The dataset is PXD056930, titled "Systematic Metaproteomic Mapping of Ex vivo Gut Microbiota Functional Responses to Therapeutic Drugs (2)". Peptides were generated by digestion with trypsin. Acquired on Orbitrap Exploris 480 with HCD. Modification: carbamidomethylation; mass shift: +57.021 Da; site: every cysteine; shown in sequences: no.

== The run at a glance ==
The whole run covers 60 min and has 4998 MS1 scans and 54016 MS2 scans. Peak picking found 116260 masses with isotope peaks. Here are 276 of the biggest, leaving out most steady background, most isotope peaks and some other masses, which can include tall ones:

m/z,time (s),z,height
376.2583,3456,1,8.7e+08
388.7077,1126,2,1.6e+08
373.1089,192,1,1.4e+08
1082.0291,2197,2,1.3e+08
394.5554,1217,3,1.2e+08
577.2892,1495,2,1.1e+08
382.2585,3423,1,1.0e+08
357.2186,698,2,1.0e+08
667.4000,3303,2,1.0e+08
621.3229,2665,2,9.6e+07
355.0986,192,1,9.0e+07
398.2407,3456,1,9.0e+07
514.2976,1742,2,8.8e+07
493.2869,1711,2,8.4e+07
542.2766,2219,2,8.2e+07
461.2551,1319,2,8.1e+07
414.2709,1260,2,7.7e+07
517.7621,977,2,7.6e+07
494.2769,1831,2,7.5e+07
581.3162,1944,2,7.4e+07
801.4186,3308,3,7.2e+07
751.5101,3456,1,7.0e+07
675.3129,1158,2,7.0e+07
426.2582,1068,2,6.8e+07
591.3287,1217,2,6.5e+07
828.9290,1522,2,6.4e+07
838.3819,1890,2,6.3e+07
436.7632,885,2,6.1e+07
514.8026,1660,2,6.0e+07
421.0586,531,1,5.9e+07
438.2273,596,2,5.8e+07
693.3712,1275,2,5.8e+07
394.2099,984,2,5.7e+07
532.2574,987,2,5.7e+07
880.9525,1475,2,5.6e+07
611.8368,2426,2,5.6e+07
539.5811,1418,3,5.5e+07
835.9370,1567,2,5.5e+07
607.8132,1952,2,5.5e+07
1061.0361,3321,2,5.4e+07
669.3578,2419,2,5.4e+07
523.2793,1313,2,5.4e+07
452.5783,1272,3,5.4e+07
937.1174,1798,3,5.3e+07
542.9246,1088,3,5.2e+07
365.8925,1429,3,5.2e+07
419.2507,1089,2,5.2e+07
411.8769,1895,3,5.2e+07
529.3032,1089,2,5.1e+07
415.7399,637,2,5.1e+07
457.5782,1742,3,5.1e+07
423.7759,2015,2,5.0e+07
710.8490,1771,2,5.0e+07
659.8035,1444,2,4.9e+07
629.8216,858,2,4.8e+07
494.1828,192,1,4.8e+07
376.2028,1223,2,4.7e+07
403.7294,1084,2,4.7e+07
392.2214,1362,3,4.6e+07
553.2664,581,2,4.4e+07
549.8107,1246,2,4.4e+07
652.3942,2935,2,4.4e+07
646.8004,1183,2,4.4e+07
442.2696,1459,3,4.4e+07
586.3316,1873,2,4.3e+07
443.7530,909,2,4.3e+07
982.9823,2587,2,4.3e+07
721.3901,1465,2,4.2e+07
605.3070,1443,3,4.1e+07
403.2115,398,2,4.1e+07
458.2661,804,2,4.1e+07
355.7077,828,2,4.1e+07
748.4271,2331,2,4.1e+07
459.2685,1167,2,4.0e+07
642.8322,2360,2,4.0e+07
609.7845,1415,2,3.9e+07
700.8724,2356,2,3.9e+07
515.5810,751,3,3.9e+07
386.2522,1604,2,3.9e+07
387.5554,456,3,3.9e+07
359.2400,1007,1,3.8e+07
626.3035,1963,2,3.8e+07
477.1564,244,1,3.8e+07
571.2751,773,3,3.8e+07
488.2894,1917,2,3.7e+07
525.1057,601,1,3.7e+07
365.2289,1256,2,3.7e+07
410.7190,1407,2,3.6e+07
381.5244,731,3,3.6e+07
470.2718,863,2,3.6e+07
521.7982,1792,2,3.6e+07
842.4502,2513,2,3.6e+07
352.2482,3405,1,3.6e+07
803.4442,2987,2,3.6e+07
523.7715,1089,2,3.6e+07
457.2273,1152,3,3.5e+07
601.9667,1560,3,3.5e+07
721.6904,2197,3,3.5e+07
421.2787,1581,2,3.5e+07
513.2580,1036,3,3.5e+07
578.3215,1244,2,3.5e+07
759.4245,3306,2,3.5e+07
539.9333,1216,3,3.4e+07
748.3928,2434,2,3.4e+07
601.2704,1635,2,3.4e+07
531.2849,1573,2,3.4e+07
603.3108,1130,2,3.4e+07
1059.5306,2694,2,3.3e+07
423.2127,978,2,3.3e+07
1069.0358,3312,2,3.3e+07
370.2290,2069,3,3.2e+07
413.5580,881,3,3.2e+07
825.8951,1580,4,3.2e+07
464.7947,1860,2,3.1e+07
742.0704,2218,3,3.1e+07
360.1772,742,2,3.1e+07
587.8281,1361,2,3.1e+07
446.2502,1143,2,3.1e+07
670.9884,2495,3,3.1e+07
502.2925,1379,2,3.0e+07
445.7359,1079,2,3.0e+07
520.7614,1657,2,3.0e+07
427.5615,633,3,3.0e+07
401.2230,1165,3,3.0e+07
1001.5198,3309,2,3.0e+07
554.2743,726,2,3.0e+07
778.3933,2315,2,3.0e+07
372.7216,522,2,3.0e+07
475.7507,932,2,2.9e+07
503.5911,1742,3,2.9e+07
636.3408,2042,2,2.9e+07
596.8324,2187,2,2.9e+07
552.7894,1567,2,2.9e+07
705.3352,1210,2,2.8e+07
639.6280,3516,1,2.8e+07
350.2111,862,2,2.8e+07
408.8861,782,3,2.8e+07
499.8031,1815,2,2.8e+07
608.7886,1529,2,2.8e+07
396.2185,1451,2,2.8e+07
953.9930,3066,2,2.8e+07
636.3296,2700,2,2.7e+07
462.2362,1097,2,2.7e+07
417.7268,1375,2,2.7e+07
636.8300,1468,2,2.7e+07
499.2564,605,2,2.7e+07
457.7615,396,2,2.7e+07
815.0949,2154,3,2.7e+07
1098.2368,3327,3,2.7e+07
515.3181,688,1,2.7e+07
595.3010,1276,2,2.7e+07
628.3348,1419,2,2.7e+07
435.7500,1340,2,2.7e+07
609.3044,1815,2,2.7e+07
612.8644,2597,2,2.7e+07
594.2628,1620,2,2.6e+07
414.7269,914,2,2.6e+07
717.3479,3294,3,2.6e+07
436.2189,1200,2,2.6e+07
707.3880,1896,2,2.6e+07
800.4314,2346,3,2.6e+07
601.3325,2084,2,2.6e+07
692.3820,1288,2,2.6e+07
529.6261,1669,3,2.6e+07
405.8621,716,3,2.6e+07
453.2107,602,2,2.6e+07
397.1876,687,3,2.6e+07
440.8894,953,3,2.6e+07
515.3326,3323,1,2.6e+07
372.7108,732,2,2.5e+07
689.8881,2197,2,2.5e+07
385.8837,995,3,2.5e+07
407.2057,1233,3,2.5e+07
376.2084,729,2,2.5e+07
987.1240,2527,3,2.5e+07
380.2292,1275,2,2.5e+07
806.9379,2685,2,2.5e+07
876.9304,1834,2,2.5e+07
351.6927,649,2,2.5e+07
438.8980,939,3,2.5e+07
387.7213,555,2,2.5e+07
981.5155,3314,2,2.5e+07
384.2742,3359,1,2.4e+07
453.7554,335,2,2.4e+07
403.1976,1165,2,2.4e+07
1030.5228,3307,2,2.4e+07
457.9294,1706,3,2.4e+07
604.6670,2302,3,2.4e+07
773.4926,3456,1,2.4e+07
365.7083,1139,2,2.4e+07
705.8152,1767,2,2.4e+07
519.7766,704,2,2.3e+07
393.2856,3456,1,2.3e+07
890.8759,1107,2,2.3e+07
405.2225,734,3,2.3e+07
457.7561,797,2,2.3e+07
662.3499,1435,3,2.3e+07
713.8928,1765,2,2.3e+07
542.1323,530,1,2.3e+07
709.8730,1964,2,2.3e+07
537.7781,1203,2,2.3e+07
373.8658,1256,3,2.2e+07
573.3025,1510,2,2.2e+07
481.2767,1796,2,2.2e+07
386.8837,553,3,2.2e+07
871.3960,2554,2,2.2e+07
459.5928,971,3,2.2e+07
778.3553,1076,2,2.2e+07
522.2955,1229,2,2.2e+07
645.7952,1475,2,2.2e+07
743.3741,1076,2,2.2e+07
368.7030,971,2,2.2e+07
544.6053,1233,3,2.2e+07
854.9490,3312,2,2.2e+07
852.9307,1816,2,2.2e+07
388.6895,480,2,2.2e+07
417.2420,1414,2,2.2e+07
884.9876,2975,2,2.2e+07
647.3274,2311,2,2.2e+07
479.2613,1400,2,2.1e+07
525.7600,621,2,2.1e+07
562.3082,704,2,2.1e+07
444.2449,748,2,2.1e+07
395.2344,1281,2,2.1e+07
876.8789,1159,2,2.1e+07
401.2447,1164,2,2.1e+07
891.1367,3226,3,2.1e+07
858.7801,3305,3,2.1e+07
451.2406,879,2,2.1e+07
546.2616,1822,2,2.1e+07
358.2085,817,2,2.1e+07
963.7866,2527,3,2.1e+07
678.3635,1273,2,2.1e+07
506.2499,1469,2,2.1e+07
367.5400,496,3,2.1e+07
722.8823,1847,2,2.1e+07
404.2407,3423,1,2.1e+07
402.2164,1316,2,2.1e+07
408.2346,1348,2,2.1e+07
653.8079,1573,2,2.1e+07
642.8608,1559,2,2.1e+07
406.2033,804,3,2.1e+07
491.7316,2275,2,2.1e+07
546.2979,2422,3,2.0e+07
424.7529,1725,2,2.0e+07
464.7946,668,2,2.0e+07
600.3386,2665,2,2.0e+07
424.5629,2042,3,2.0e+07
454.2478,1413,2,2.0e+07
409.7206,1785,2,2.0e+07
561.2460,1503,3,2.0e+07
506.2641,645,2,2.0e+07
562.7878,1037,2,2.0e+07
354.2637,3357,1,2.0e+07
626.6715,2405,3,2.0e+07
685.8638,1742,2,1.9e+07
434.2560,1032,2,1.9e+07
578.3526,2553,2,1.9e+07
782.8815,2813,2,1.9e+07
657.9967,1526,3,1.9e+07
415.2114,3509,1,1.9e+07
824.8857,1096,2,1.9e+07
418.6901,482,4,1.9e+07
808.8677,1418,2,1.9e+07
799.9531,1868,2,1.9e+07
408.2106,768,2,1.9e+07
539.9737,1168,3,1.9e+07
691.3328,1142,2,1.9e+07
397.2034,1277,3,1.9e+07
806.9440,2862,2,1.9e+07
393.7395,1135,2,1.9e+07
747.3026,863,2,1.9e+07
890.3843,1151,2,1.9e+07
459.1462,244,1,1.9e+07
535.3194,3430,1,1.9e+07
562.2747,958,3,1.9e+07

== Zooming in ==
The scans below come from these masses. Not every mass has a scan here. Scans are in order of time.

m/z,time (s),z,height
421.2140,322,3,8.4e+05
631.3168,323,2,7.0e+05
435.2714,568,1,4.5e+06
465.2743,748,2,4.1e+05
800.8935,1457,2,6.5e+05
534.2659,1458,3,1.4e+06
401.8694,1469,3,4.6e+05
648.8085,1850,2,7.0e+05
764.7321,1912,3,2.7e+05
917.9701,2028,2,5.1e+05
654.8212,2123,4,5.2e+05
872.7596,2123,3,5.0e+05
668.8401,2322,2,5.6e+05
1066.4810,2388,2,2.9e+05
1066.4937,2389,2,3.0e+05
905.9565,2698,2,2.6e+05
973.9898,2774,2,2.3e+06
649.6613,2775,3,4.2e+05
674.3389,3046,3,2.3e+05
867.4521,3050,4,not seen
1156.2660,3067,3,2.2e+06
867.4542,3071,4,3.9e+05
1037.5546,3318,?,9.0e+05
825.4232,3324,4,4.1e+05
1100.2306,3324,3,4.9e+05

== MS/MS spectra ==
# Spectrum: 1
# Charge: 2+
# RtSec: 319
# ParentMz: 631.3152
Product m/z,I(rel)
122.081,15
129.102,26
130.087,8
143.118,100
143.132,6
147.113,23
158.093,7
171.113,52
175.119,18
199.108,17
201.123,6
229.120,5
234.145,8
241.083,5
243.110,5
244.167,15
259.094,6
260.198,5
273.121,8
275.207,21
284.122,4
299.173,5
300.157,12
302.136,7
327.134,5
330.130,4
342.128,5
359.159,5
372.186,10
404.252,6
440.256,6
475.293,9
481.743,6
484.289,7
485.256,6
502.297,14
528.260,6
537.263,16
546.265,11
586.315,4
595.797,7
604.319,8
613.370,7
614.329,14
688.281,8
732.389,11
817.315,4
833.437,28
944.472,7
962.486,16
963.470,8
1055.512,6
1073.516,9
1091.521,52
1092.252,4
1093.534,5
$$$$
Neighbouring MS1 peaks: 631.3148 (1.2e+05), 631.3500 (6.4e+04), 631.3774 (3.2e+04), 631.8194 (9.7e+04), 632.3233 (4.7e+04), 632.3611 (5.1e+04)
Matches:
1. AVEETQEAEKK 0.99
Peak annotations: 129.102 is y1-H2O+, 130.087 is y1-NH3+, 143.118 is a2+, 147.113 is y1+, 171.113 is b2+, 201.123 is internal-VE-CO, 229.120 is internal-VE, 241.083 is internal-EE-H2O, 259.094 is internal-EE, 275.207 is y2+, 300.157 is b3+, 330.130 is internal-EAE, 359.159 is internal-ETQ, 404.252 is y3+, 475.293 is y4+, 481.743 is y8++, 537.263 is y9-H2O++, 546.265 is y9++, 586.315 is y5-H2O+, 595.797 is y10++, 732.389 is y6+, 833.437 is y7+, 944.472 is y8-H2O+, 962.486 is y8+, 1073.516 is y9-H2O+, 1091.521 is y9+

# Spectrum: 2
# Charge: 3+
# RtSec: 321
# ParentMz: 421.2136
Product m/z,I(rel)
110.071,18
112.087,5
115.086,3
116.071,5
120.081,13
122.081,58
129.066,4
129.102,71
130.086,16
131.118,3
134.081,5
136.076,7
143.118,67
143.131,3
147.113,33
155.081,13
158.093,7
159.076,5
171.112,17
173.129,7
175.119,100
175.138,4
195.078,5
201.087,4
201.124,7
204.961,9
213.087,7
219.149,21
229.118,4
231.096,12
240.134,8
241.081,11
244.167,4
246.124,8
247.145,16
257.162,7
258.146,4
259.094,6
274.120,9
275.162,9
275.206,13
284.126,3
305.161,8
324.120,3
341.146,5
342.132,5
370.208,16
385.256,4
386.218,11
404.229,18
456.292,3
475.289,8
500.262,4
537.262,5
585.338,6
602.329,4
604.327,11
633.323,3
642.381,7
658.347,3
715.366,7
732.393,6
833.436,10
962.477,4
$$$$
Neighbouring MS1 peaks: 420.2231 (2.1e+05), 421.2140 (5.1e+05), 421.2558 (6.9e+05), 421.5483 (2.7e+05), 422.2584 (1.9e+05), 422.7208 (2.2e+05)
The same neutral mass as scan 1, in a different charge state and at about the same time. Shared peaks include that scan's b2+, y1+, y2+, y4+, y6+, y7+ and y8+.
Matches:
1. AVEETQEAEKK 0.99
Peak annotations: 129.102 is y1-H2O+, 130.086 is y1-NH3+, 143.118 is a2+, 147.113 is y1+, 171.112 is b2+, 275.206 is y2+, 475.289 is y4+, 537.262 is y9-H2O++, 604.327 is y5+, 715.366 is y6-NH3+, 732.393 is y6+, 833.436 is y7+, 962.477 is y8+

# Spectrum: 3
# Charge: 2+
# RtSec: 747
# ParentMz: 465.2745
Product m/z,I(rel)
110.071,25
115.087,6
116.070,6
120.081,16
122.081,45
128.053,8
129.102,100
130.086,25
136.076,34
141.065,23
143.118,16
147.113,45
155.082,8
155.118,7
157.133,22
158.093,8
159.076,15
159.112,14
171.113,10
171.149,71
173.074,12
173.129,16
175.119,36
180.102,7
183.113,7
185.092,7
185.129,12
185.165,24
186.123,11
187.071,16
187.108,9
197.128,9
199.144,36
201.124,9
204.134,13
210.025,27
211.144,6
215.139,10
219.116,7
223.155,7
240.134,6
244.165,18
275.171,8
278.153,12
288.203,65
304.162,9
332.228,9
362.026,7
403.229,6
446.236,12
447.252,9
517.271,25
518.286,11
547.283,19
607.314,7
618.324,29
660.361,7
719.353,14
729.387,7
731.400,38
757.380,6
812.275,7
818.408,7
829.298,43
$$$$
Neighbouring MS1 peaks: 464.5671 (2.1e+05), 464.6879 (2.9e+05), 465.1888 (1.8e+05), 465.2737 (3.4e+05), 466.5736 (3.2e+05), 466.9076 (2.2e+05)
Matches:
1. VVLATGNAGK 0.99
Peak annotations: 129.102 is y1-H2O+, 130.086 is y1-NH3+, 147.113 is y1+, 171.149 is a2+, 186.123 is y2-H2O+, 187.108 is y2-NH3+, 199.144 is b2+, 204.134 is y2+, 275.171 is y3+, 446.236 is y5+, 547.283 is y6+, 618.324 is y7+, 731.400 is y8+

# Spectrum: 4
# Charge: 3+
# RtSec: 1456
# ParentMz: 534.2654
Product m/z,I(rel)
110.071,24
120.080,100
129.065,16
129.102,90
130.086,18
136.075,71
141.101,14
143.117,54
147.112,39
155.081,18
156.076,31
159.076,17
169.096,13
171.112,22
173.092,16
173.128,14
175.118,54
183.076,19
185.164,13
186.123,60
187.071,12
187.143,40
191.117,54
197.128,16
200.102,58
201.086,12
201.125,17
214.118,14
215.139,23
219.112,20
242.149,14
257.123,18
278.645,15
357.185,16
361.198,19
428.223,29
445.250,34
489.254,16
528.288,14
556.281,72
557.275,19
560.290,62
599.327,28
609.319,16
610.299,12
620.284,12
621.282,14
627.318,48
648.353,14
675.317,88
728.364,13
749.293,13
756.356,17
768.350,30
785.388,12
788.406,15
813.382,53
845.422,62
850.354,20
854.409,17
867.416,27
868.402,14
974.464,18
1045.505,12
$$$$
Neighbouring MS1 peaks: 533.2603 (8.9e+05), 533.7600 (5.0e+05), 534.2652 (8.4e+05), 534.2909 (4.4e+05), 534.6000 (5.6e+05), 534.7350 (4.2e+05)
Matches:
1. RAEAQAEGLDAQWR 0.99
Peak annotations: 175.118 is y1+, 278.645 is b5++, 357.185 is b3+, 361.198 is y2+, 428.223 is b4+, 489.254 is y3+, 528.288 is a5+, 556.281 is b5+, 560.290 is y4+, 599.327 is a6+, 627.318 is b6+, 675.317 is y5+, 728.364 is a7+, 756.356 is b7+, 785.388 is a8+, 788.406 is y6+, 813.382 is b8+, 845.422 is y7+, 974.464 is y8+, 1045.505 is y9+

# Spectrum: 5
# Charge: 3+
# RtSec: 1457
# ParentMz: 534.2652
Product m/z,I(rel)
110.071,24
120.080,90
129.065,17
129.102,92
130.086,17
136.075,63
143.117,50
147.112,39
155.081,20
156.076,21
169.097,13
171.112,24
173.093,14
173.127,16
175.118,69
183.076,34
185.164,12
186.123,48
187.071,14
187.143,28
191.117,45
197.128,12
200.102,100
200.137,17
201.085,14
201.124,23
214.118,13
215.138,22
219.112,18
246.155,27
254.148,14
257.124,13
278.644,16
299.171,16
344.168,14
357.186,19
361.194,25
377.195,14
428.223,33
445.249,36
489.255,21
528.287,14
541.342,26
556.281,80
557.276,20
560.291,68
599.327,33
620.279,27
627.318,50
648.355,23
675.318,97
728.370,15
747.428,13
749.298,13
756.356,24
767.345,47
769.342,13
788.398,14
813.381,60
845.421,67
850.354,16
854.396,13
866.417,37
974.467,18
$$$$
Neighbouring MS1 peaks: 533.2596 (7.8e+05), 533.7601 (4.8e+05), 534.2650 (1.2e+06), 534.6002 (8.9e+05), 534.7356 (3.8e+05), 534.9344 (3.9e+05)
The same precursor as scan 4 and at about the same time. Shared peaks include scan 4's y1+, y2+, y3+, y4+, y5+, y6+, y7+ and y8+.
Matches:
1. RAEAQAEGLDAQWR 0.99
Peak annotations: 175.118 is y1+, 278.644 is b5++, 344.168 is y2-NH3+, 357.186 is b3+, 361.194 is y2+, 428.223 is b4+, 489.255 is y3+, 528.287 is a5+, 556.281 is b5+, 560.291 is y4+, 599.327 is a6+, 627.318 is b6+, 675.318 is y5+, 728.370 is a7+, 756.356 is b7+, 788.398 is y6+, 813.381 is b8+, 845.421 is y7+, 974.467 is y8+

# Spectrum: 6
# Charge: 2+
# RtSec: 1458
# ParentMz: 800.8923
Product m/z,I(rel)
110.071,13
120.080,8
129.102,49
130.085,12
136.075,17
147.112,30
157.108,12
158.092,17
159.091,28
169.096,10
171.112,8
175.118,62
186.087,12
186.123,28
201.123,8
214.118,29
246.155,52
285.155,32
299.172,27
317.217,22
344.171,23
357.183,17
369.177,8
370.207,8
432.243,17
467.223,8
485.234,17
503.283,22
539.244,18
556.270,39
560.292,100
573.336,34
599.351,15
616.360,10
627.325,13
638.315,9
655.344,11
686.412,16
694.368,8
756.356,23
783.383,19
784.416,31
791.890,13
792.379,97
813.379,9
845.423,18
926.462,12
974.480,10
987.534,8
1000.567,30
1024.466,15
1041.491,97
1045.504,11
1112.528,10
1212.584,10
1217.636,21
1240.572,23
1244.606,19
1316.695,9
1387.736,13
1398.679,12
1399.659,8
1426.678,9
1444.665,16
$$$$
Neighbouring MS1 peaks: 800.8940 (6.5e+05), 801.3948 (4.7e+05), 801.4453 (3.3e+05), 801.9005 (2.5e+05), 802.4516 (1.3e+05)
The same neutral mass as scan 5, at another charge and at about the same time. The peaks in common include scan 5's b3+, b6+, b7+, b8+, y1+, y4+, y7+ and y8+.
Matches:
1. RAEAQAEGLDAQWR 0.99
Peak annotations: 157.108 is y1-H2O+, 158.092 is y1-NH3+, 159.091 is W immonium, 171.112 is internal-GL, 175.118 is y1+, 344.171 is y2-NH3+, 357.183 is b3+, 560.292 is y4+, 627.325 is b6+, 756.356 is b7+, 791.890 is precursor-H2O++, 792.379 is precursor-NH3++, 813.379 is b8+, 845.423 is y7+, 926.462 is b9+, 974.480 is y8+, 1024.466 is b10-NH3+, 1041.491 is b10+, 1045.504 is y9+, 1112.528 is b11+, 1212.584 is a12+, 1240.572 is b12+, 1244.606 is y11+, 1398.679 is a13+, 1426.678 is b13+, 1444.665 is y13+

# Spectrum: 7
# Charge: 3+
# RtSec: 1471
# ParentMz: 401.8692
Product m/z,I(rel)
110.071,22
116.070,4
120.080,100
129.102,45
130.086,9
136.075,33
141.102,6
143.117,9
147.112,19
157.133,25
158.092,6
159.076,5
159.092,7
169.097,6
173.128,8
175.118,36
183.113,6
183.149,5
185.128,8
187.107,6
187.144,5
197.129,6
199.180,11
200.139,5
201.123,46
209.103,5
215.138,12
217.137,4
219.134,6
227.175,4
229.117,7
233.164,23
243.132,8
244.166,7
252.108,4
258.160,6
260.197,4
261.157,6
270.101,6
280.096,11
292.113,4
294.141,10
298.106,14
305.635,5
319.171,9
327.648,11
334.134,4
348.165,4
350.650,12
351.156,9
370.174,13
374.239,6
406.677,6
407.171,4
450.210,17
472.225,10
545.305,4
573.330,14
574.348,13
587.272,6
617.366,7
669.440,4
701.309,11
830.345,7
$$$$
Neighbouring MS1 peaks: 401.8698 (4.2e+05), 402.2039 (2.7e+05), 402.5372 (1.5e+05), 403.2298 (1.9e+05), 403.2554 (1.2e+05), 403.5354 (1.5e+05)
Matches:
1. FILENHMSGR 0.99
Peak annotations: 110.071 is H immonium, 120.080 is F immonium, 158.092 is y1-NH3+, 175.118 is y1+, 233.164 is a2+, 261.157 is b2+, 294.141 is y5++, 319.171 is y3+, 351.156 is y6++, 374.239 is b3+, 406.677 is y7-H2O++, 407.171 is y7-NH3++, 450.210 is y4+, 472.225 is y8++, 587.272 is y5+, 701.309 is y6+, 830.345 is y7+

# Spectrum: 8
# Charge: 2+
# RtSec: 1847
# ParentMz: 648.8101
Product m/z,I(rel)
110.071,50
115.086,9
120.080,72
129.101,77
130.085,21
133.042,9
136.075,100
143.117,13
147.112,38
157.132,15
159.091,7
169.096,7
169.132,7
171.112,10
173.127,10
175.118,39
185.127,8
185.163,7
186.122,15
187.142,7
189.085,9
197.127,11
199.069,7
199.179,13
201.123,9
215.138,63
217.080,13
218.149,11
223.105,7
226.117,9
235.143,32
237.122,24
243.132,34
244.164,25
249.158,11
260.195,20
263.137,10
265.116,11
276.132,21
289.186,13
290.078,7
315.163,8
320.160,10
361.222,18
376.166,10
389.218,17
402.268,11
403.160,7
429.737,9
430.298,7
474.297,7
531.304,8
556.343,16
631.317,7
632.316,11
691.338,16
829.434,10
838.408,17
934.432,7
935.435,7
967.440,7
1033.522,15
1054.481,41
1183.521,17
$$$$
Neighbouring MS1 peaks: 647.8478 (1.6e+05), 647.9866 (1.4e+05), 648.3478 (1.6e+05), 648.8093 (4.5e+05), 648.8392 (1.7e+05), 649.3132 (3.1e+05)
Matches:
1. IESEFCELAAK 0.99
Peak annotations: 120.080 is F immonium, 129.101 is y1-H2O+, 130.085 is y1-NH3+, 133.042 is C(cam) immonium, 147.112 is y1+, 201.123 is y2-NH3+, 215.138 is a2+, 218.149 is y2+, 243.132 is b2+, 289.186 is y3+, 402.268 is y4+, 403.160 is internal-CEL, 691.338 is y6+, 838.408 is y7+, 1054.481 is y9+, 1183.521 is y10+

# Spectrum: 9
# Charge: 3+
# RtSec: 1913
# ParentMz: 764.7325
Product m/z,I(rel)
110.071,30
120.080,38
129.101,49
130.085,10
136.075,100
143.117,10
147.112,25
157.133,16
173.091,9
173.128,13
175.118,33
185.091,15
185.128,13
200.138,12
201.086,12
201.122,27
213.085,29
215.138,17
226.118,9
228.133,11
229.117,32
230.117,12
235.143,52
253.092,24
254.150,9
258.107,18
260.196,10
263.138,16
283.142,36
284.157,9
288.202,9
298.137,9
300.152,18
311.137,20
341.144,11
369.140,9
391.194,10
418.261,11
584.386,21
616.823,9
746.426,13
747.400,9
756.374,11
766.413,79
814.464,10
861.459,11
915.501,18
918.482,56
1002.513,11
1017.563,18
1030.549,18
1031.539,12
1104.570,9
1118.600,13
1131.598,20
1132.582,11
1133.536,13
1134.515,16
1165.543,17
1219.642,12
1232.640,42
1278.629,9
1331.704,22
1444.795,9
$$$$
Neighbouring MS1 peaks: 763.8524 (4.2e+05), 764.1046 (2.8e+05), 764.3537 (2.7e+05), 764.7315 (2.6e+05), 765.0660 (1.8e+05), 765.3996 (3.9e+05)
Matches:
1. YVQEGAEALVTTDTTEPLKAR 0.99
Peak annotations: 136.075 is Y immonium, 175.118 is y1+, 235.143 is a2+, 258.107 is internal-EGA, 263.138 is b2+, 391.194 is b3+, 584.386 is y5+, 616.823 is y11++, 814.464 is y7+, 1030.549 is y9+, 1131.598 is y10+, 1232.640 is y11+, 1331.704 is y12+, 1444.795 is y13+

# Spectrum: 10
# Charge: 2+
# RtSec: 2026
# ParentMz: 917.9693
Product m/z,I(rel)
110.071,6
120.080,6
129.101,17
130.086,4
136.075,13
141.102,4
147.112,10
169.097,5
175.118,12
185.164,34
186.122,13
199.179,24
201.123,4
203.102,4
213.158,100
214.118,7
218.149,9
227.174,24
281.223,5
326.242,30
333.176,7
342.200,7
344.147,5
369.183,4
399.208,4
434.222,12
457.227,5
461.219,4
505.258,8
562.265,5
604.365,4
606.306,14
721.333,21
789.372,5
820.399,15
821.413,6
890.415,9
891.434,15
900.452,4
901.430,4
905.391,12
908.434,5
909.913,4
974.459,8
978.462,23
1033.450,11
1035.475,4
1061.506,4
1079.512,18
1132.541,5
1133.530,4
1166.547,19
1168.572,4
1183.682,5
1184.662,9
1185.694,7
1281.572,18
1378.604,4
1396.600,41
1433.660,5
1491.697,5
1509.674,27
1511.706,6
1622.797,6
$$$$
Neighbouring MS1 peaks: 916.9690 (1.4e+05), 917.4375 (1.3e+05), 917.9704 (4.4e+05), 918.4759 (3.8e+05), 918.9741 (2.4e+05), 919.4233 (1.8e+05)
Matches:
1. VLILDDSTSAVDTATDAK 0.99
Peak annotations: 129.101 is y1-H2O+, 130.086 is y1-NH3+, 147.112 is y1+, 185.164 is a2+, 199.179 is internal-LI-CO, 201.123 is y2-NH3+, 213.158 is b2+, 218.149 is y2+, 227.174 is internal-LI, 326.242 is b3+, 333.176 is y3+, 342.200 is internal-ILD, 434.222 is y4+, 457.227 is internal-ILDD, 505.258 is y5+, 606.306 is y6+, 721.333 is y7+, 820.399 is y8+, 891.434 is y9+, 978.462 is y10+, 1061.506 is y11-H2O+, 1079.512 is y11+, 1166.547 is y12+, 1281.572 is y13+, 1396.600 is y14+, 1509.674 is y15+

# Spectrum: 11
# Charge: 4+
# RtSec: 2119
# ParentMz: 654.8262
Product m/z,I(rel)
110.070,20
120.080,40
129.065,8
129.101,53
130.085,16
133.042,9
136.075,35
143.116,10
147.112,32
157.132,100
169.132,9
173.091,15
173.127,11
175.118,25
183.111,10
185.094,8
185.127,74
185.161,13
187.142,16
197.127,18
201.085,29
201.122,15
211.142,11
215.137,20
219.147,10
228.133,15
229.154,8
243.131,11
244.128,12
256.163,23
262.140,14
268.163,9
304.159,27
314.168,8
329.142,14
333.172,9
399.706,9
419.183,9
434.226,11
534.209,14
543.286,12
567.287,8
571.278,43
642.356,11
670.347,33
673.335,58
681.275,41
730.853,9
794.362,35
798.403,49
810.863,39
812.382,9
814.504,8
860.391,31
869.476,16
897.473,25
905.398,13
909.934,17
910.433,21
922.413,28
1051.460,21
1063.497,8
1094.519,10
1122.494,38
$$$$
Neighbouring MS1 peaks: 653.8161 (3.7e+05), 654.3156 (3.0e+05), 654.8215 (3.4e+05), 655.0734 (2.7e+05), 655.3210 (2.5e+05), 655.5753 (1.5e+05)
Matches:
1. DREGIVQVVCDPDRPEVFATADK 0.99
Peak annotations: 120.080 is F immonium, 129.101 is y1-H2O+, 130.085 is y1-NH3+, 133.042 is C(cam) immonium, 147.112 is y1+, 244.128 is y2-H2O+, 262.140 is y2+, 333.172 is y3+, 399.706 is b7++, 434.226 is y4+, 543.286 is a5+, 567.287 is y10++, 571.278 is b5+, 642.356 is a6+, 670.347 is b6+, 673.335 is y12++, 730.853 is y13++, 798.403 is b7+, 810.863 is y14++, 860.391 is y15++, 869.476 is a8+, 897.473 is b8+, 909.934 is y16++, 910.433 is y16++ M+1

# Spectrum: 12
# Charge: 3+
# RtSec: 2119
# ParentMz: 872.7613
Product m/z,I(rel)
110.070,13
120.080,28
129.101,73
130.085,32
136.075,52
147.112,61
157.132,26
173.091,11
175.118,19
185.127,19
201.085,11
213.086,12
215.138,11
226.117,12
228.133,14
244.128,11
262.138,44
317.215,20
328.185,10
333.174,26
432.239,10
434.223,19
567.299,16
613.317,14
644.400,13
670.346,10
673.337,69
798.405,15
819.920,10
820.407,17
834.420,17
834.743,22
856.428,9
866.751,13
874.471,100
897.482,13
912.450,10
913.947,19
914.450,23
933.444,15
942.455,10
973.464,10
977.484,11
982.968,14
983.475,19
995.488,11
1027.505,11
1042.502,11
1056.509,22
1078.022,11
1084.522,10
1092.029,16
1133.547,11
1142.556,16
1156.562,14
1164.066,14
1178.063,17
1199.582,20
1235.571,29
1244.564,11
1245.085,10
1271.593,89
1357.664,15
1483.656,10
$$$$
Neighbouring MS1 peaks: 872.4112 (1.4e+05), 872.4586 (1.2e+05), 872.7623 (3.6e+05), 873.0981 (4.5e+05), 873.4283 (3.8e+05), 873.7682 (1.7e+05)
Same neutral mass as scan 11, in a different charge state and at about the same time. Recurring here: that scan's b7+, b8+, y1+, y2+, y3+, y4+, y10++ and y12++.
Matches:
1. DREGIVQVVCDPDRPEVFATADK 0.99
Peak annotations: 120.080 is F immonium, 129.101 is y1-H2O+, 130.085 is y1-NH3+, 147.112 is y1+, 173.091 is internal-AT, 213.086 is internal-DP, 228.133 is internal-VQ, 244.128 is y2-H2O+, 262.138 is y2+, 333.174 is y3+, 434.223 is y4+, 567.299 is y10++, 670.346 is b6+, 673.337 is y12++, 798.405 is b7+, 820.407 is b14++, 834.420 is y22+++, 866.751 is precursor-H2O+++, 897.482 is b8+, 933.444 is b16++, 977.484 is y9+, 982.968 is b17++, 983.475 is b17++ M+1, 1056.509 is b18++, 1092.029 is b19++, 1133.547 is b20-H2O++, 1142.556 is b20++, 1156.562 is b10+, 1164.066 is y21-H2O++, 1178.063 is b21++, 1235.571 is b22++, 1271.593 is b11+, 1483.656 is b13+

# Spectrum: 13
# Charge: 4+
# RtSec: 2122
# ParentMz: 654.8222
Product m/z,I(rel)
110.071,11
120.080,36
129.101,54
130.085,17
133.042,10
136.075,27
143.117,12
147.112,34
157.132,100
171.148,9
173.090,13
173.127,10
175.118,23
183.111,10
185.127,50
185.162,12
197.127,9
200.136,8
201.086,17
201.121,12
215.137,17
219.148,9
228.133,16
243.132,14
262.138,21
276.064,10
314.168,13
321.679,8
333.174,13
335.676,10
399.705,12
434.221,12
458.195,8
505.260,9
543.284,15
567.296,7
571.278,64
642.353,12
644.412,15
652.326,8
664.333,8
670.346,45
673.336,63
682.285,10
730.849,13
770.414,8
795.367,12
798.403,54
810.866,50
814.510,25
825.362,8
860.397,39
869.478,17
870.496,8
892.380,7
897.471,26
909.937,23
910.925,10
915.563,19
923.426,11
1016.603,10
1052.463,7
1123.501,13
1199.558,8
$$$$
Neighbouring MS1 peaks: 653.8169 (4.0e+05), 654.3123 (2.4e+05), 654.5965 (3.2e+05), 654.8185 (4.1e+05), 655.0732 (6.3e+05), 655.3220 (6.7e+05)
The same neutral mass as scan 12, in a different charge state and at about the same time. The peaks in common include that scan's b7+, b8+, y1+, y2+, y3+, y4+, y10++ and y12++.
Matches:
1. DREGIVQVVCDPDRPEVFATADK 0.99
Peak annotations: 120.080 is F immonium, 129.101 is y1-H2O+, 130.085 is y1-NH3+, 133.042 is C(cam) immonium, 147.112 is y1+, 173.090 is internal-AT, 200.136 is internal-VQ-CO, 228.133 is internal-VQ, 262.138 is y2+, 276.064 is internal-CD, 333.174 is y3+, 335.676 is b6++, 399.705 is b7++, 434.221 is y4+, 458.195 is b4+, 505.260 is y5+, 543.284 is a5+, 567.296 is y10++, 571.278 is b5+, 642.353 is a6+, 652.326 is y6+, 664.333 is y12-H2O++, 670.346 is b6+, 673.336 is y12++, 730.849 is y13++, 770.414 is a7+, 798.403 is b7+, 810.866 is y14++, 860.397 is y15++, 869.478 is a8+, 897.471 is b8+, 909.937 is y16++

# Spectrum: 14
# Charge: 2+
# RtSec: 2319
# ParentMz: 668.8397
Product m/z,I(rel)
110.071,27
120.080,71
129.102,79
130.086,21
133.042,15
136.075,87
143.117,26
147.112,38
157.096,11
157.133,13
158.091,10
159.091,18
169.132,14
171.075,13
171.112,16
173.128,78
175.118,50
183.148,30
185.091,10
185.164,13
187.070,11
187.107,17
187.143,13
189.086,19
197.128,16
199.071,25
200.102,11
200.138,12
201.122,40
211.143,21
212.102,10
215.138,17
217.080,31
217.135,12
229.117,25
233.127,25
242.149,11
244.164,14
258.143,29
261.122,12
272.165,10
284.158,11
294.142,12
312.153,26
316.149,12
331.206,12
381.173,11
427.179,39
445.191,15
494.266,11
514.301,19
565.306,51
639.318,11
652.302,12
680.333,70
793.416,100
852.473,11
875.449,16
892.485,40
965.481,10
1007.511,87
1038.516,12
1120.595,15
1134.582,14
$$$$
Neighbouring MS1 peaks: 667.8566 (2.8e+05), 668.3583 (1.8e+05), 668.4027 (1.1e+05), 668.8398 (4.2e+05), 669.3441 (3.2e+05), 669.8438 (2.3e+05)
Matches:
1. ESIDVLDAYGVR 0.99
Peak annotations: 129.102 is internal-GV-CO, 136.075 is Y immonium, 157.096 is internal-GV, 158.091 is y1-NH3+, 173.128 is internal-SI-CO, 175.118 is y1+, 187.070 is internal-DA, 189.086 is a2+, 199.071 is b2-H2O+, 201.122 is internal-SI, 217.080 is b2+, 229.117 is internal-ID, 312.153 is b3-H2O+, 316.149 is internal-SID, 331.206 is y3+, 427.179 is b4-H2O+, 445.191 is b4+, 494.266 is y4+, 565.306 is y5+, 680.333 is y6+, 793.416 is y7+, 875.449 is y8-NH3+, 892.485 is y8+, 1007.511 is y9+, 1120.595 is y10+

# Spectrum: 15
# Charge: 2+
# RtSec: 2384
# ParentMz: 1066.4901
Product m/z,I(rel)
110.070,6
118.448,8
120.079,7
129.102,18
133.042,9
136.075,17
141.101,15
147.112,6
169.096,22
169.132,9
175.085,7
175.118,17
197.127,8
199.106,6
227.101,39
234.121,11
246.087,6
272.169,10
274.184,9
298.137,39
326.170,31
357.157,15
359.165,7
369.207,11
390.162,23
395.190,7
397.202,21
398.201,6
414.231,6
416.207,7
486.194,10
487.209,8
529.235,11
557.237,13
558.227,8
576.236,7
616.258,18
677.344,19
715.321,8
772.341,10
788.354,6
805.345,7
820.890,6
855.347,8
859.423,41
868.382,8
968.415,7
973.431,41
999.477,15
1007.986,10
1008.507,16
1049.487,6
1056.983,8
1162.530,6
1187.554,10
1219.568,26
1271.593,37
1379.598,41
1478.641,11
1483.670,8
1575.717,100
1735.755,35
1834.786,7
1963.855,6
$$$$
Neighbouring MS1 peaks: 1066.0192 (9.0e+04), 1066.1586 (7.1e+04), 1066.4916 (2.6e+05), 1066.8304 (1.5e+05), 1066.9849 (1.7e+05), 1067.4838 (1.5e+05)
Matches:
1. APEVCPVCGYSQAYFEVR 0.90
Peak annotations: 120.079 is F immonium, 133.042 is C(cam) immonium, 136.075 is Y immonium, 141.101 is a2+, 169.096 is b2+, 169.132 is internal-PV-CO, 175.118 is y1+, 197.127 is internal-PV, 199.106 is internal-PE-CO, 227.101 is internal-PE, 274.184 is y2+, 298.137 is b3+, 326.170 is internal-PEV, 357.157 is internal-VCP, 369.207 is a4+, 397.202 is b4+, 557.237 is b5+, 788.354 is y13++, 868.382 is y14++, 973.431 is y16-H2O++, 999.477 is y8+, 1162.530 is y9+, 1219.568 is y10+, 1379.598 is y11+, 1478.641 is y12+, 1575.717 is y13+, 1735.755 is y14+, 1834.786 is y15+, 1963.855 is y16+

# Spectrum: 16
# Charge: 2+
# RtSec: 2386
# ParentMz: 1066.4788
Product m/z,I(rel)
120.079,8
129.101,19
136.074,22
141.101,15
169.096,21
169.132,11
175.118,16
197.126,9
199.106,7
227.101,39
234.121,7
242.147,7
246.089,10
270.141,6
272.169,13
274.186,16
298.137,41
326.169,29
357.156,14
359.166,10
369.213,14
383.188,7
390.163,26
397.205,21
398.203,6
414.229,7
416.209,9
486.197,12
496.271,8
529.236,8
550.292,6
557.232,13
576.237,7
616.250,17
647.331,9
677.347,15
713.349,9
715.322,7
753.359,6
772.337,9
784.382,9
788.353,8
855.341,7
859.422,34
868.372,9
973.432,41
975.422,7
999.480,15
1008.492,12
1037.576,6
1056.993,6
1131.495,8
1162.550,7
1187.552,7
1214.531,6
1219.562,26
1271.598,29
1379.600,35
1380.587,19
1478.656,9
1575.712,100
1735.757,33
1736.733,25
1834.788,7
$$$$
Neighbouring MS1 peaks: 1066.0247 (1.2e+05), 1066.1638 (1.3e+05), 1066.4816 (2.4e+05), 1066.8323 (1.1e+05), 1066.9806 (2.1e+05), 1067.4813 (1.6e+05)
Same precursor as scan 15 and at about the same time. Recurring here: that scan's y10+, y11+, y12+, y13+, y13++, y14+, y14++ and y15+.
Matches:
1. APEVCPVCGYSQAYFEVR 0.99
Peak annotations: 120.079 is F immonium, 136.074 is Y immonium, 141.101 is a2+, 169.096 is b2+, 169.132 is internal-PV-CO, 175.118 is y1+, 197.126 is internal-PV, 199.106 is internal-PE-CO, 227.101 is internal-PE, 270.141 is a3+, 274.186 is y2+, 298.137 is b3+, 326.169 is internal-PEV, 357.156 is internal-VCP, 369.213 is a4+, 397.205 is b4+, 486.197 is internal-PEVC, 529.236 is a5+, 550.292 is y4+, 557.232 is b5+, 713.349 is y5+, 753.359 is b7+, 784.382 is y6+, 788.353 is y13++, 868.372 is y14++, 973.432 is y16-H2O++, 999.480 is y8+, 1162.550 is y9+, 1219.562 is y10+, 1379.600 is y11+, 1478.656 is y12+, 1575.712 is y13+, 1735.757 is y14+, 1834.788 is y15+

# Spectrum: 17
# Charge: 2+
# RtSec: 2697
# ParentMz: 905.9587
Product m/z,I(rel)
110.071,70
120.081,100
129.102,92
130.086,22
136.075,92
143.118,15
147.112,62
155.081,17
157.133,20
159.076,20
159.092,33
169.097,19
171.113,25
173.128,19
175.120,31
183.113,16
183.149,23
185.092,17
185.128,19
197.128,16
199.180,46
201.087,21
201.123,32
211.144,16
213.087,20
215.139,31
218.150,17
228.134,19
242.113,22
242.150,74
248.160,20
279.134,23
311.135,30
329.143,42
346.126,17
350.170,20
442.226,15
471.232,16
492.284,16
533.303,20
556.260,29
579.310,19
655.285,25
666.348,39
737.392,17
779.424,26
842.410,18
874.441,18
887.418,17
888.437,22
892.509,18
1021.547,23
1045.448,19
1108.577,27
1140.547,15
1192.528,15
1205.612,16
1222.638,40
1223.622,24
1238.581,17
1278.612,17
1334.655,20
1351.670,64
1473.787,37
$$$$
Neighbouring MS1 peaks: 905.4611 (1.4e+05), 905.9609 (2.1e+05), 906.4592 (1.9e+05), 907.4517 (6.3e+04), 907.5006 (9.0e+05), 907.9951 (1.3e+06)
Matches:
1. GTTSIENSELLSSMLTK 0.99
Peak annotations: 129.102 is y1-H2O+, 130.086 is y1-NH3+, 147.112 is y1+, 159.076 is b2+, 242.113 is b3-H2O+, 248.160 is y2+, 329.143 is b4-H2O+, 442.226 is b5-H2O+, 492.284 is y4+, 579.310 is y5+, 666.348 is y6+, 779.424 is y7+, 892.509 is y8+, 1021.547 is y9+, 1108.577 is y10+, 1205.612 is y11-NH3+, 1222.638 is y11+, 1334.655 is y12-NH3+, 1351.670 is y12+

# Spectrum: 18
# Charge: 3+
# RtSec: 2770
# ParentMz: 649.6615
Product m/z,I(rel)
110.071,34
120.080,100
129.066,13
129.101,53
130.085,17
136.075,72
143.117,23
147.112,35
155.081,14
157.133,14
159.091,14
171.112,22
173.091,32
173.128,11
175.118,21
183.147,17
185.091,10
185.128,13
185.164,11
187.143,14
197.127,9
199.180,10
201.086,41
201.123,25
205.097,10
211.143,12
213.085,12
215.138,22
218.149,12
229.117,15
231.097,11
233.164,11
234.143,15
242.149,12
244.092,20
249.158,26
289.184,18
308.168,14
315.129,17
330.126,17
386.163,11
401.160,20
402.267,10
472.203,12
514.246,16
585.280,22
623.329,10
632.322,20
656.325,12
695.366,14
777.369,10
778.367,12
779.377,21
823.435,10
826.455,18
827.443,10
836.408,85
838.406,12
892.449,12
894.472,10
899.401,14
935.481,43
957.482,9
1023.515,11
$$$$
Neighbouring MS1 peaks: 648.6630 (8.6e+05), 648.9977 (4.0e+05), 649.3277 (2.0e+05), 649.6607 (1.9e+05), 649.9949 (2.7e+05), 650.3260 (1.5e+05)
Matches:
1. AEEALAAGADIVGFDDLAAK 0.99
Peak annotations: 120.080 is F immonium, 129.066 is internal-AG, 129.101 is y1-H2O+, 130.085 is y1-NH3+, 147.112 is y1+, 157.133 is internal-AL-CO, 173.091 is a2+, 185.128 is internal-AL, 201.086 is b2+, 201.123 is y2-NH3+, 205.097 is internal-GF, 218.149 is y2+, 229.117 is internal-DI, 244.092 is internal-GAD, 289.184 is y3+, 315.129 is internal-AGAD, 330.126 is b3+, 401.160 is b4+, 402.267 is y4+, 514.246 is b5+, 585.280 is b6+, 632.322 is y6+, 656.325 is b7+, 779.377 is y7+, 836.408 is y8+, 899.401 is b10+, 935.481 is y9+

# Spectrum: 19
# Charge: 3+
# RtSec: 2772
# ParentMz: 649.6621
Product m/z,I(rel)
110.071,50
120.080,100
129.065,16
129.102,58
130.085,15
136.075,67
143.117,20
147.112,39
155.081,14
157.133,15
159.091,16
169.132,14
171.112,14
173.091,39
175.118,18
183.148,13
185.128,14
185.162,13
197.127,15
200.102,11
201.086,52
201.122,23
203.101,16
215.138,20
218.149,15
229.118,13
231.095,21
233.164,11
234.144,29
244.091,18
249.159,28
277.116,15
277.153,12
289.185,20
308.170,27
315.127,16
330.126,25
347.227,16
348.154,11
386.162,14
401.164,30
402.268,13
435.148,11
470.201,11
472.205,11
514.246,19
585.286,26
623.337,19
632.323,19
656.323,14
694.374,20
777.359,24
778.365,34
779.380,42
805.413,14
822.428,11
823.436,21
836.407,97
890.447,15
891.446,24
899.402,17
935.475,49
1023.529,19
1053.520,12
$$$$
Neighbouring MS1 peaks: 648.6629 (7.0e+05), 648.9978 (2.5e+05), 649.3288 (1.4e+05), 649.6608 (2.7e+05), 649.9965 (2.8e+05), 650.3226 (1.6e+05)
Same precursor as scan 18 and at about the same time. Recurring here: that scan's y1+, y2+, y3+, y4+, y6+, y7+, y8+ and y9+.
Matches:
1. AEEALAAGADIVGFDDLAAK 0.99
Peak annotations: 120.080 is F immonium, 129.065 is internal-AG, 129.102 is y1-H2O+, 130.085 is y1-NH3+, 147.112 is y1+, 157.133 is internal-AL-CO, 173.091 is a2+, 185.128 is internal-AL, 200.102 is internal-AAG, 201.086 is b2+, 201.122 is y2-NH3+, 218.149 is y2+, 229.118 is internal-DI, 244.091 is internal-GAD, 289.185 is y3+, 315.127 is internal-AGAD, 330.126 is b3+, 401.164 is b4+, 402.268 is y4+, 435.148 is internal-GFDD, 514.246 is b5+, 585.286 is b6+, 632.323 is y6+, 656.323 is b7+, 779.380 is y7+, 836.407 is y8+, 899.402 is b10+, 935.475 is y9+

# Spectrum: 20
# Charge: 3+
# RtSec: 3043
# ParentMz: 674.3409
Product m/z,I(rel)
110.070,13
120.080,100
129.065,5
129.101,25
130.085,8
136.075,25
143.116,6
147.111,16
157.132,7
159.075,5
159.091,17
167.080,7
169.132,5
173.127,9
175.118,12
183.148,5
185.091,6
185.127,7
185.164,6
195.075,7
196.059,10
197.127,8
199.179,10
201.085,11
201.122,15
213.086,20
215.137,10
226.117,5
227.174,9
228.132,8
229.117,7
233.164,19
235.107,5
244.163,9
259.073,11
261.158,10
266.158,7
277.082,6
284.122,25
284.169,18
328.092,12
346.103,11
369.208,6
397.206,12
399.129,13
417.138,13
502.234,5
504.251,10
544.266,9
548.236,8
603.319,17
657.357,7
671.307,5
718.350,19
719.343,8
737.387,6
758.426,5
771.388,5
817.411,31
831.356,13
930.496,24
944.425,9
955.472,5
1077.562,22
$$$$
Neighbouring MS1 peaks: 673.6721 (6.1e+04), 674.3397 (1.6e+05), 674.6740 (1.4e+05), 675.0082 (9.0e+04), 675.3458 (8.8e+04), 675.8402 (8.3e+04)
Matches:
1. EM(ox)SALPDALFIVDVGYHK 0.99
Peak annotations: 110.070 is H immonium, 120.080 is F immonium, 129.101 is y1-H2O+, 130.085 is y1-NH3+, 136.075 is Y immonium, 147.111 is y1+, 157.132 is internal-AL-CO, 159.075 is internal-SA, 185.127 is internal-AL, 213.086 is b2-CH4SO+, 233.164 is internal-LF-CO, 259.073 is b2-H2O+, 261.158 is internal-LF, 266.158 is y2-H2O+, 277.082 is b2+, 284.122 is internal-PDA, 284.169 is y2+, 346.103 is b3-H2O+, 369.208 is internal-SALP, 397.206 is internal-ALPD, 417.138 is b4-H2O+, 504.251 is y4+, 548.236 is b5+, 603.319 is y5+, 657.357 is internal-PDALFI, 718.350 is y6+, 737.387 is y13++, 817.411 is y7+, 831.356 is b8+, 930.496 is y8+, 944.425 is b9+, 1077.562 is y9+

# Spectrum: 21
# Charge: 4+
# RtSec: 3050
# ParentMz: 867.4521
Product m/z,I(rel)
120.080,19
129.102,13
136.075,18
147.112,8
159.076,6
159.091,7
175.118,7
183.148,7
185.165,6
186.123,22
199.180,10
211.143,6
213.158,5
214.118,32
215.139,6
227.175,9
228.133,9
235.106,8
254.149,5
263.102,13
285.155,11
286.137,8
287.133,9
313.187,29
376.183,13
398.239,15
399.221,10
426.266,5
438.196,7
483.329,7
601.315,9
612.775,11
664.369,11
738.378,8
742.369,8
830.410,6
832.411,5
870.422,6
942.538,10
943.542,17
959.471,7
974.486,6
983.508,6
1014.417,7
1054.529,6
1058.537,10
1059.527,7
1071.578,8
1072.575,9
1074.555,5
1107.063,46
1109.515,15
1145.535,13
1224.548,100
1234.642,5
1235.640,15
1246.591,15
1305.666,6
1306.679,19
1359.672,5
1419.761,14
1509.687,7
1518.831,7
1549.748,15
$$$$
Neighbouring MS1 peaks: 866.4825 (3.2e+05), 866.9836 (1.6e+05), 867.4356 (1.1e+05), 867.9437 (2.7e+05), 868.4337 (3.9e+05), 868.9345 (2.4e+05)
Matches:
1. SAQLGDAVQLASLPPAGDILPNKTPCYITGWGR 0.90
Peak annotations: 136.075 is Y immonium, 159.076 is b2+, 159.091 is W immonium, 175.118 is y1+, 286.137 is internal-LGD, 287.133 is b3+, 313.187 is internal-AQL, 399.221 is internal-GDIL, 438.196 is internal-PPAGD, 738.378 is y20+++, 742.369 is b8+, 870.422 is b9+, 974.486 is y17++, 983.508 is b10+, 1058.537 is y19++, 1107.063 is y20++, 1109.515 is y9+, 1549.748 is y13+

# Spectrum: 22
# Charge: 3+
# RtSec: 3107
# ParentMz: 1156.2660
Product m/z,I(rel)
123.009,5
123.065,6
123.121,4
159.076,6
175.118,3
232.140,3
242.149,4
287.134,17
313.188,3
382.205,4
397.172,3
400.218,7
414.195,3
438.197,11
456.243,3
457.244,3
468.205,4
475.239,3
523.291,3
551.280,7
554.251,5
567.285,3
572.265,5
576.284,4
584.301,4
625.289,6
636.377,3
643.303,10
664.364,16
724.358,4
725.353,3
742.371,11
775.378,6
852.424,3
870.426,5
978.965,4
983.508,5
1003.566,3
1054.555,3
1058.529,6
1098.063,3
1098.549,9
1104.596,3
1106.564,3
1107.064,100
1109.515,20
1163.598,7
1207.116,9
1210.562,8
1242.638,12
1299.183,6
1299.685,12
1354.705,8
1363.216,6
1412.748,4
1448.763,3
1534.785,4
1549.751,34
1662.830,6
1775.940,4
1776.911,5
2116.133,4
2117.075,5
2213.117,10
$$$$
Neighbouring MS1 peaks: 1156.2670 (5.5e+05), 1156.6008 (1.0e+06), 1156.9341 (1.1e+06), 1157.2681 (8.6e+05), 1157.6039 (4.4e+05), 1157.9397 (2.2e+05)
Same neutral mass as scan 21, in a different charge state. Shared peaks include that scan's b8+, b9+, b10+, y1+, y9+, y13+, y19++ and y20++.
Matches:
1. SAQLGDAVQLASLPPAGDILPNKTPCYITGWGR 0.99
Peak annotations: 159.076 is b2+, 175.118 is y1+, 232.140 is y2+, 242.149 is internal-QL, 287.134 is b3+, 313.188 is internal-AQL, 382.205 is b4-H2O+, 400.218 is b4+, 414.195 is internal-QLGD, 438.197 is internal-PPAGD, 457.244 is b5+, 475.239 is y4+, 551.280 is internal-PPAGDI, 554.251 is b6-H2O+, 572.265 is b6+, 576.284 is y5+, 625.289 is b7-H2O+, 643.303 is b7+, 724.358 is b8-H2O+, 725.353 is b8-NH3+, 742.371 is b8+, 775.378 is y13++, 852.424 is y7+, 870.426 is b9+, 983.508 is b10+, 1054.555 is b11+, 1058.529 is y19++, 1098.063 is y20-H2O++, 1098.549 is y20-NH3++, 1107.064 is y20++, 1109.515 is y9+, 1163.598 is y21++, 1207.116 is y22++, 1210.562 is y10+, 1242.638 is y23++, 1299.183 is y24++, 1299.685 is y24++ M+1, 1354.705 is y25-NH3++, 1363.216 is y25++, 1412.748 is y26++, 1448.763 is b15+, 1549.751 is y13+, 1662.830 is y14+, 1775.940 is y15+, 2213.117 is y20+

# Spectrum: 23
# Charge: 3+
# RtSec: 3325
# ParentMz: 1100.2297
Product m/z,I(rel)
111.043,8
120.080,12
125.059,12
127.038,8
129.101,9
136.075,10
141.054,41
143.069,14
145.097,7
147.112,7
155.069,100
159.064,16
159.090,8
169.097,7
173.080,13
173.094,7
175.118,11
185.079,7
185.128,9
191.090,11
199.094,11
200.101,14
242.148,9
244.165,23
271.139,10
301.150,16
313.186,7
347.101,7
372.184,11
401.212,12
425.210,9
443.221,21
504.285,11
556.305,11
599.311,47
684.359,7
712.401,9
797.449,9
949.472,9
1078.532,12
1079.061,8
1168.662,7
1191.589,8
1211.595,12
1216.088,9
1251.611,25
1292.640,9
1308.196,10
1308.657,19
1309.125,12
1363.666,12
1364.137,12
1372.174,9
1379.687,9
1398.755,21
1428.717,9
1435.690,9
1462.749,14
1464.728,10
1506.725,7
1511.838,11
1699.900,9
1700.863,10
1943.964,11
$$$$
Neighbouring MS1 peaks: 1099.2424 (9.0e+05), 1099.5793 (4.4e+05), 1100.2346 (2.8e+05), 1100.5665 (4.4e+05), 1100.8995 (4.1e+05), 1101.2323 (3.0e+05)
Matches:
1. TAQAALQIACDLVDEGMITEQEAVLRVEPK 0.99
Peak annotations: 129.101 is y1-H2O+, 145.097 is a2+, 147.112 is y1+, 173.094 is b2+, 244.165 is y2+, 271.139 is internal-AQA, 301.150 is b3+, 313.186 is internal-ALQ, 347.101 is internal-ACD, 372.184 is b4+, 425.210 is b5-H2O+, 443.221 is b5+, 556.305 is b6+, 684.359 is b7+, 797.449 is b8+, 1168.662 is y10+, 1216.088 is y21++, 1251.611 is y22++, 1363.666 is y24-NH3++, 1372.174 is y24++, 1398.755 is y12+, 1428.717 is y25++, 1511.838 is y13+, 1699.900 is y15+, 1943.964 is y17+

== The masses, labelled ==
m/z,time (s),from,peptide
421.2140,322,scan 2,AVEETQEAEKK
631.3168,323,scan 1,AVEETQEAEKK
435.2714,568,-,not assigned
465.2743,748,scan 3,VVLATGNAGK
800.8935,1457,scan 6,RAEAQAEGLDAQWR
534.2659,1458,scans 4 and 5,RAEAQAEGLDAQWR
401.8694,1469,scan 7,FILENHMSGR
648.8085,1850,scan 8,IESEFCELAAK
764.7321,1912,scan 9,YVQEGAEALVTTDTTEPLKAR
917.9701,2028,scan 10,VLILDDSTSAVDTATDAK
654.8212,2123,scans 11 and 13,DREGIVQVVCDPDRPEVFATADK
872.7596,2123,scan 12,DREGIVQVVCDPDRPEVFATADK
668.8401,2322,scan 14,ESIDVLDAYGVR
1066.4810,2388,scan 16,APEVCPVCGYSQAYFEVR
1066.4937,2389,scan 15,APEVCPVCGYSQAYFEVR
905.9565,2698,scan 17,GTTSIENSELLSSMLTK
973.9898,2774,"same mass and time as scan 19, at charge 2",AEEALAAGADIVGFDDLAAK
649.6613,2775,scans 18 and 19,AEEALAAGADIVGFDDLAAK
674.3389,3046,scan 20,EM(ox)SALPDALFIVDVGYHK
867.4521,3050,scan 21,SAQLGDAVQLASLPPAGDILPNKTPCYITGWGR
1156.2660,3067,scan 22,SAQLGDAVQLASLPPAGDILPNKTPCYITGWGR
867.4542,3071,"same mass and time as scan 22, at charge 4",SAQLGDAVQLASLPPAGDILPNKTPCYITGWGR
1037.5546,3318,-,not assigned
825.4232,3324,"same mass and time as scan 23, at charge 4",TAQAALQIACDLVDEGMITEQEAVLRVEPK
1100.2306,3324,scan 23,TAQAALQIACDLVDEGMITEQEAVLRVEPK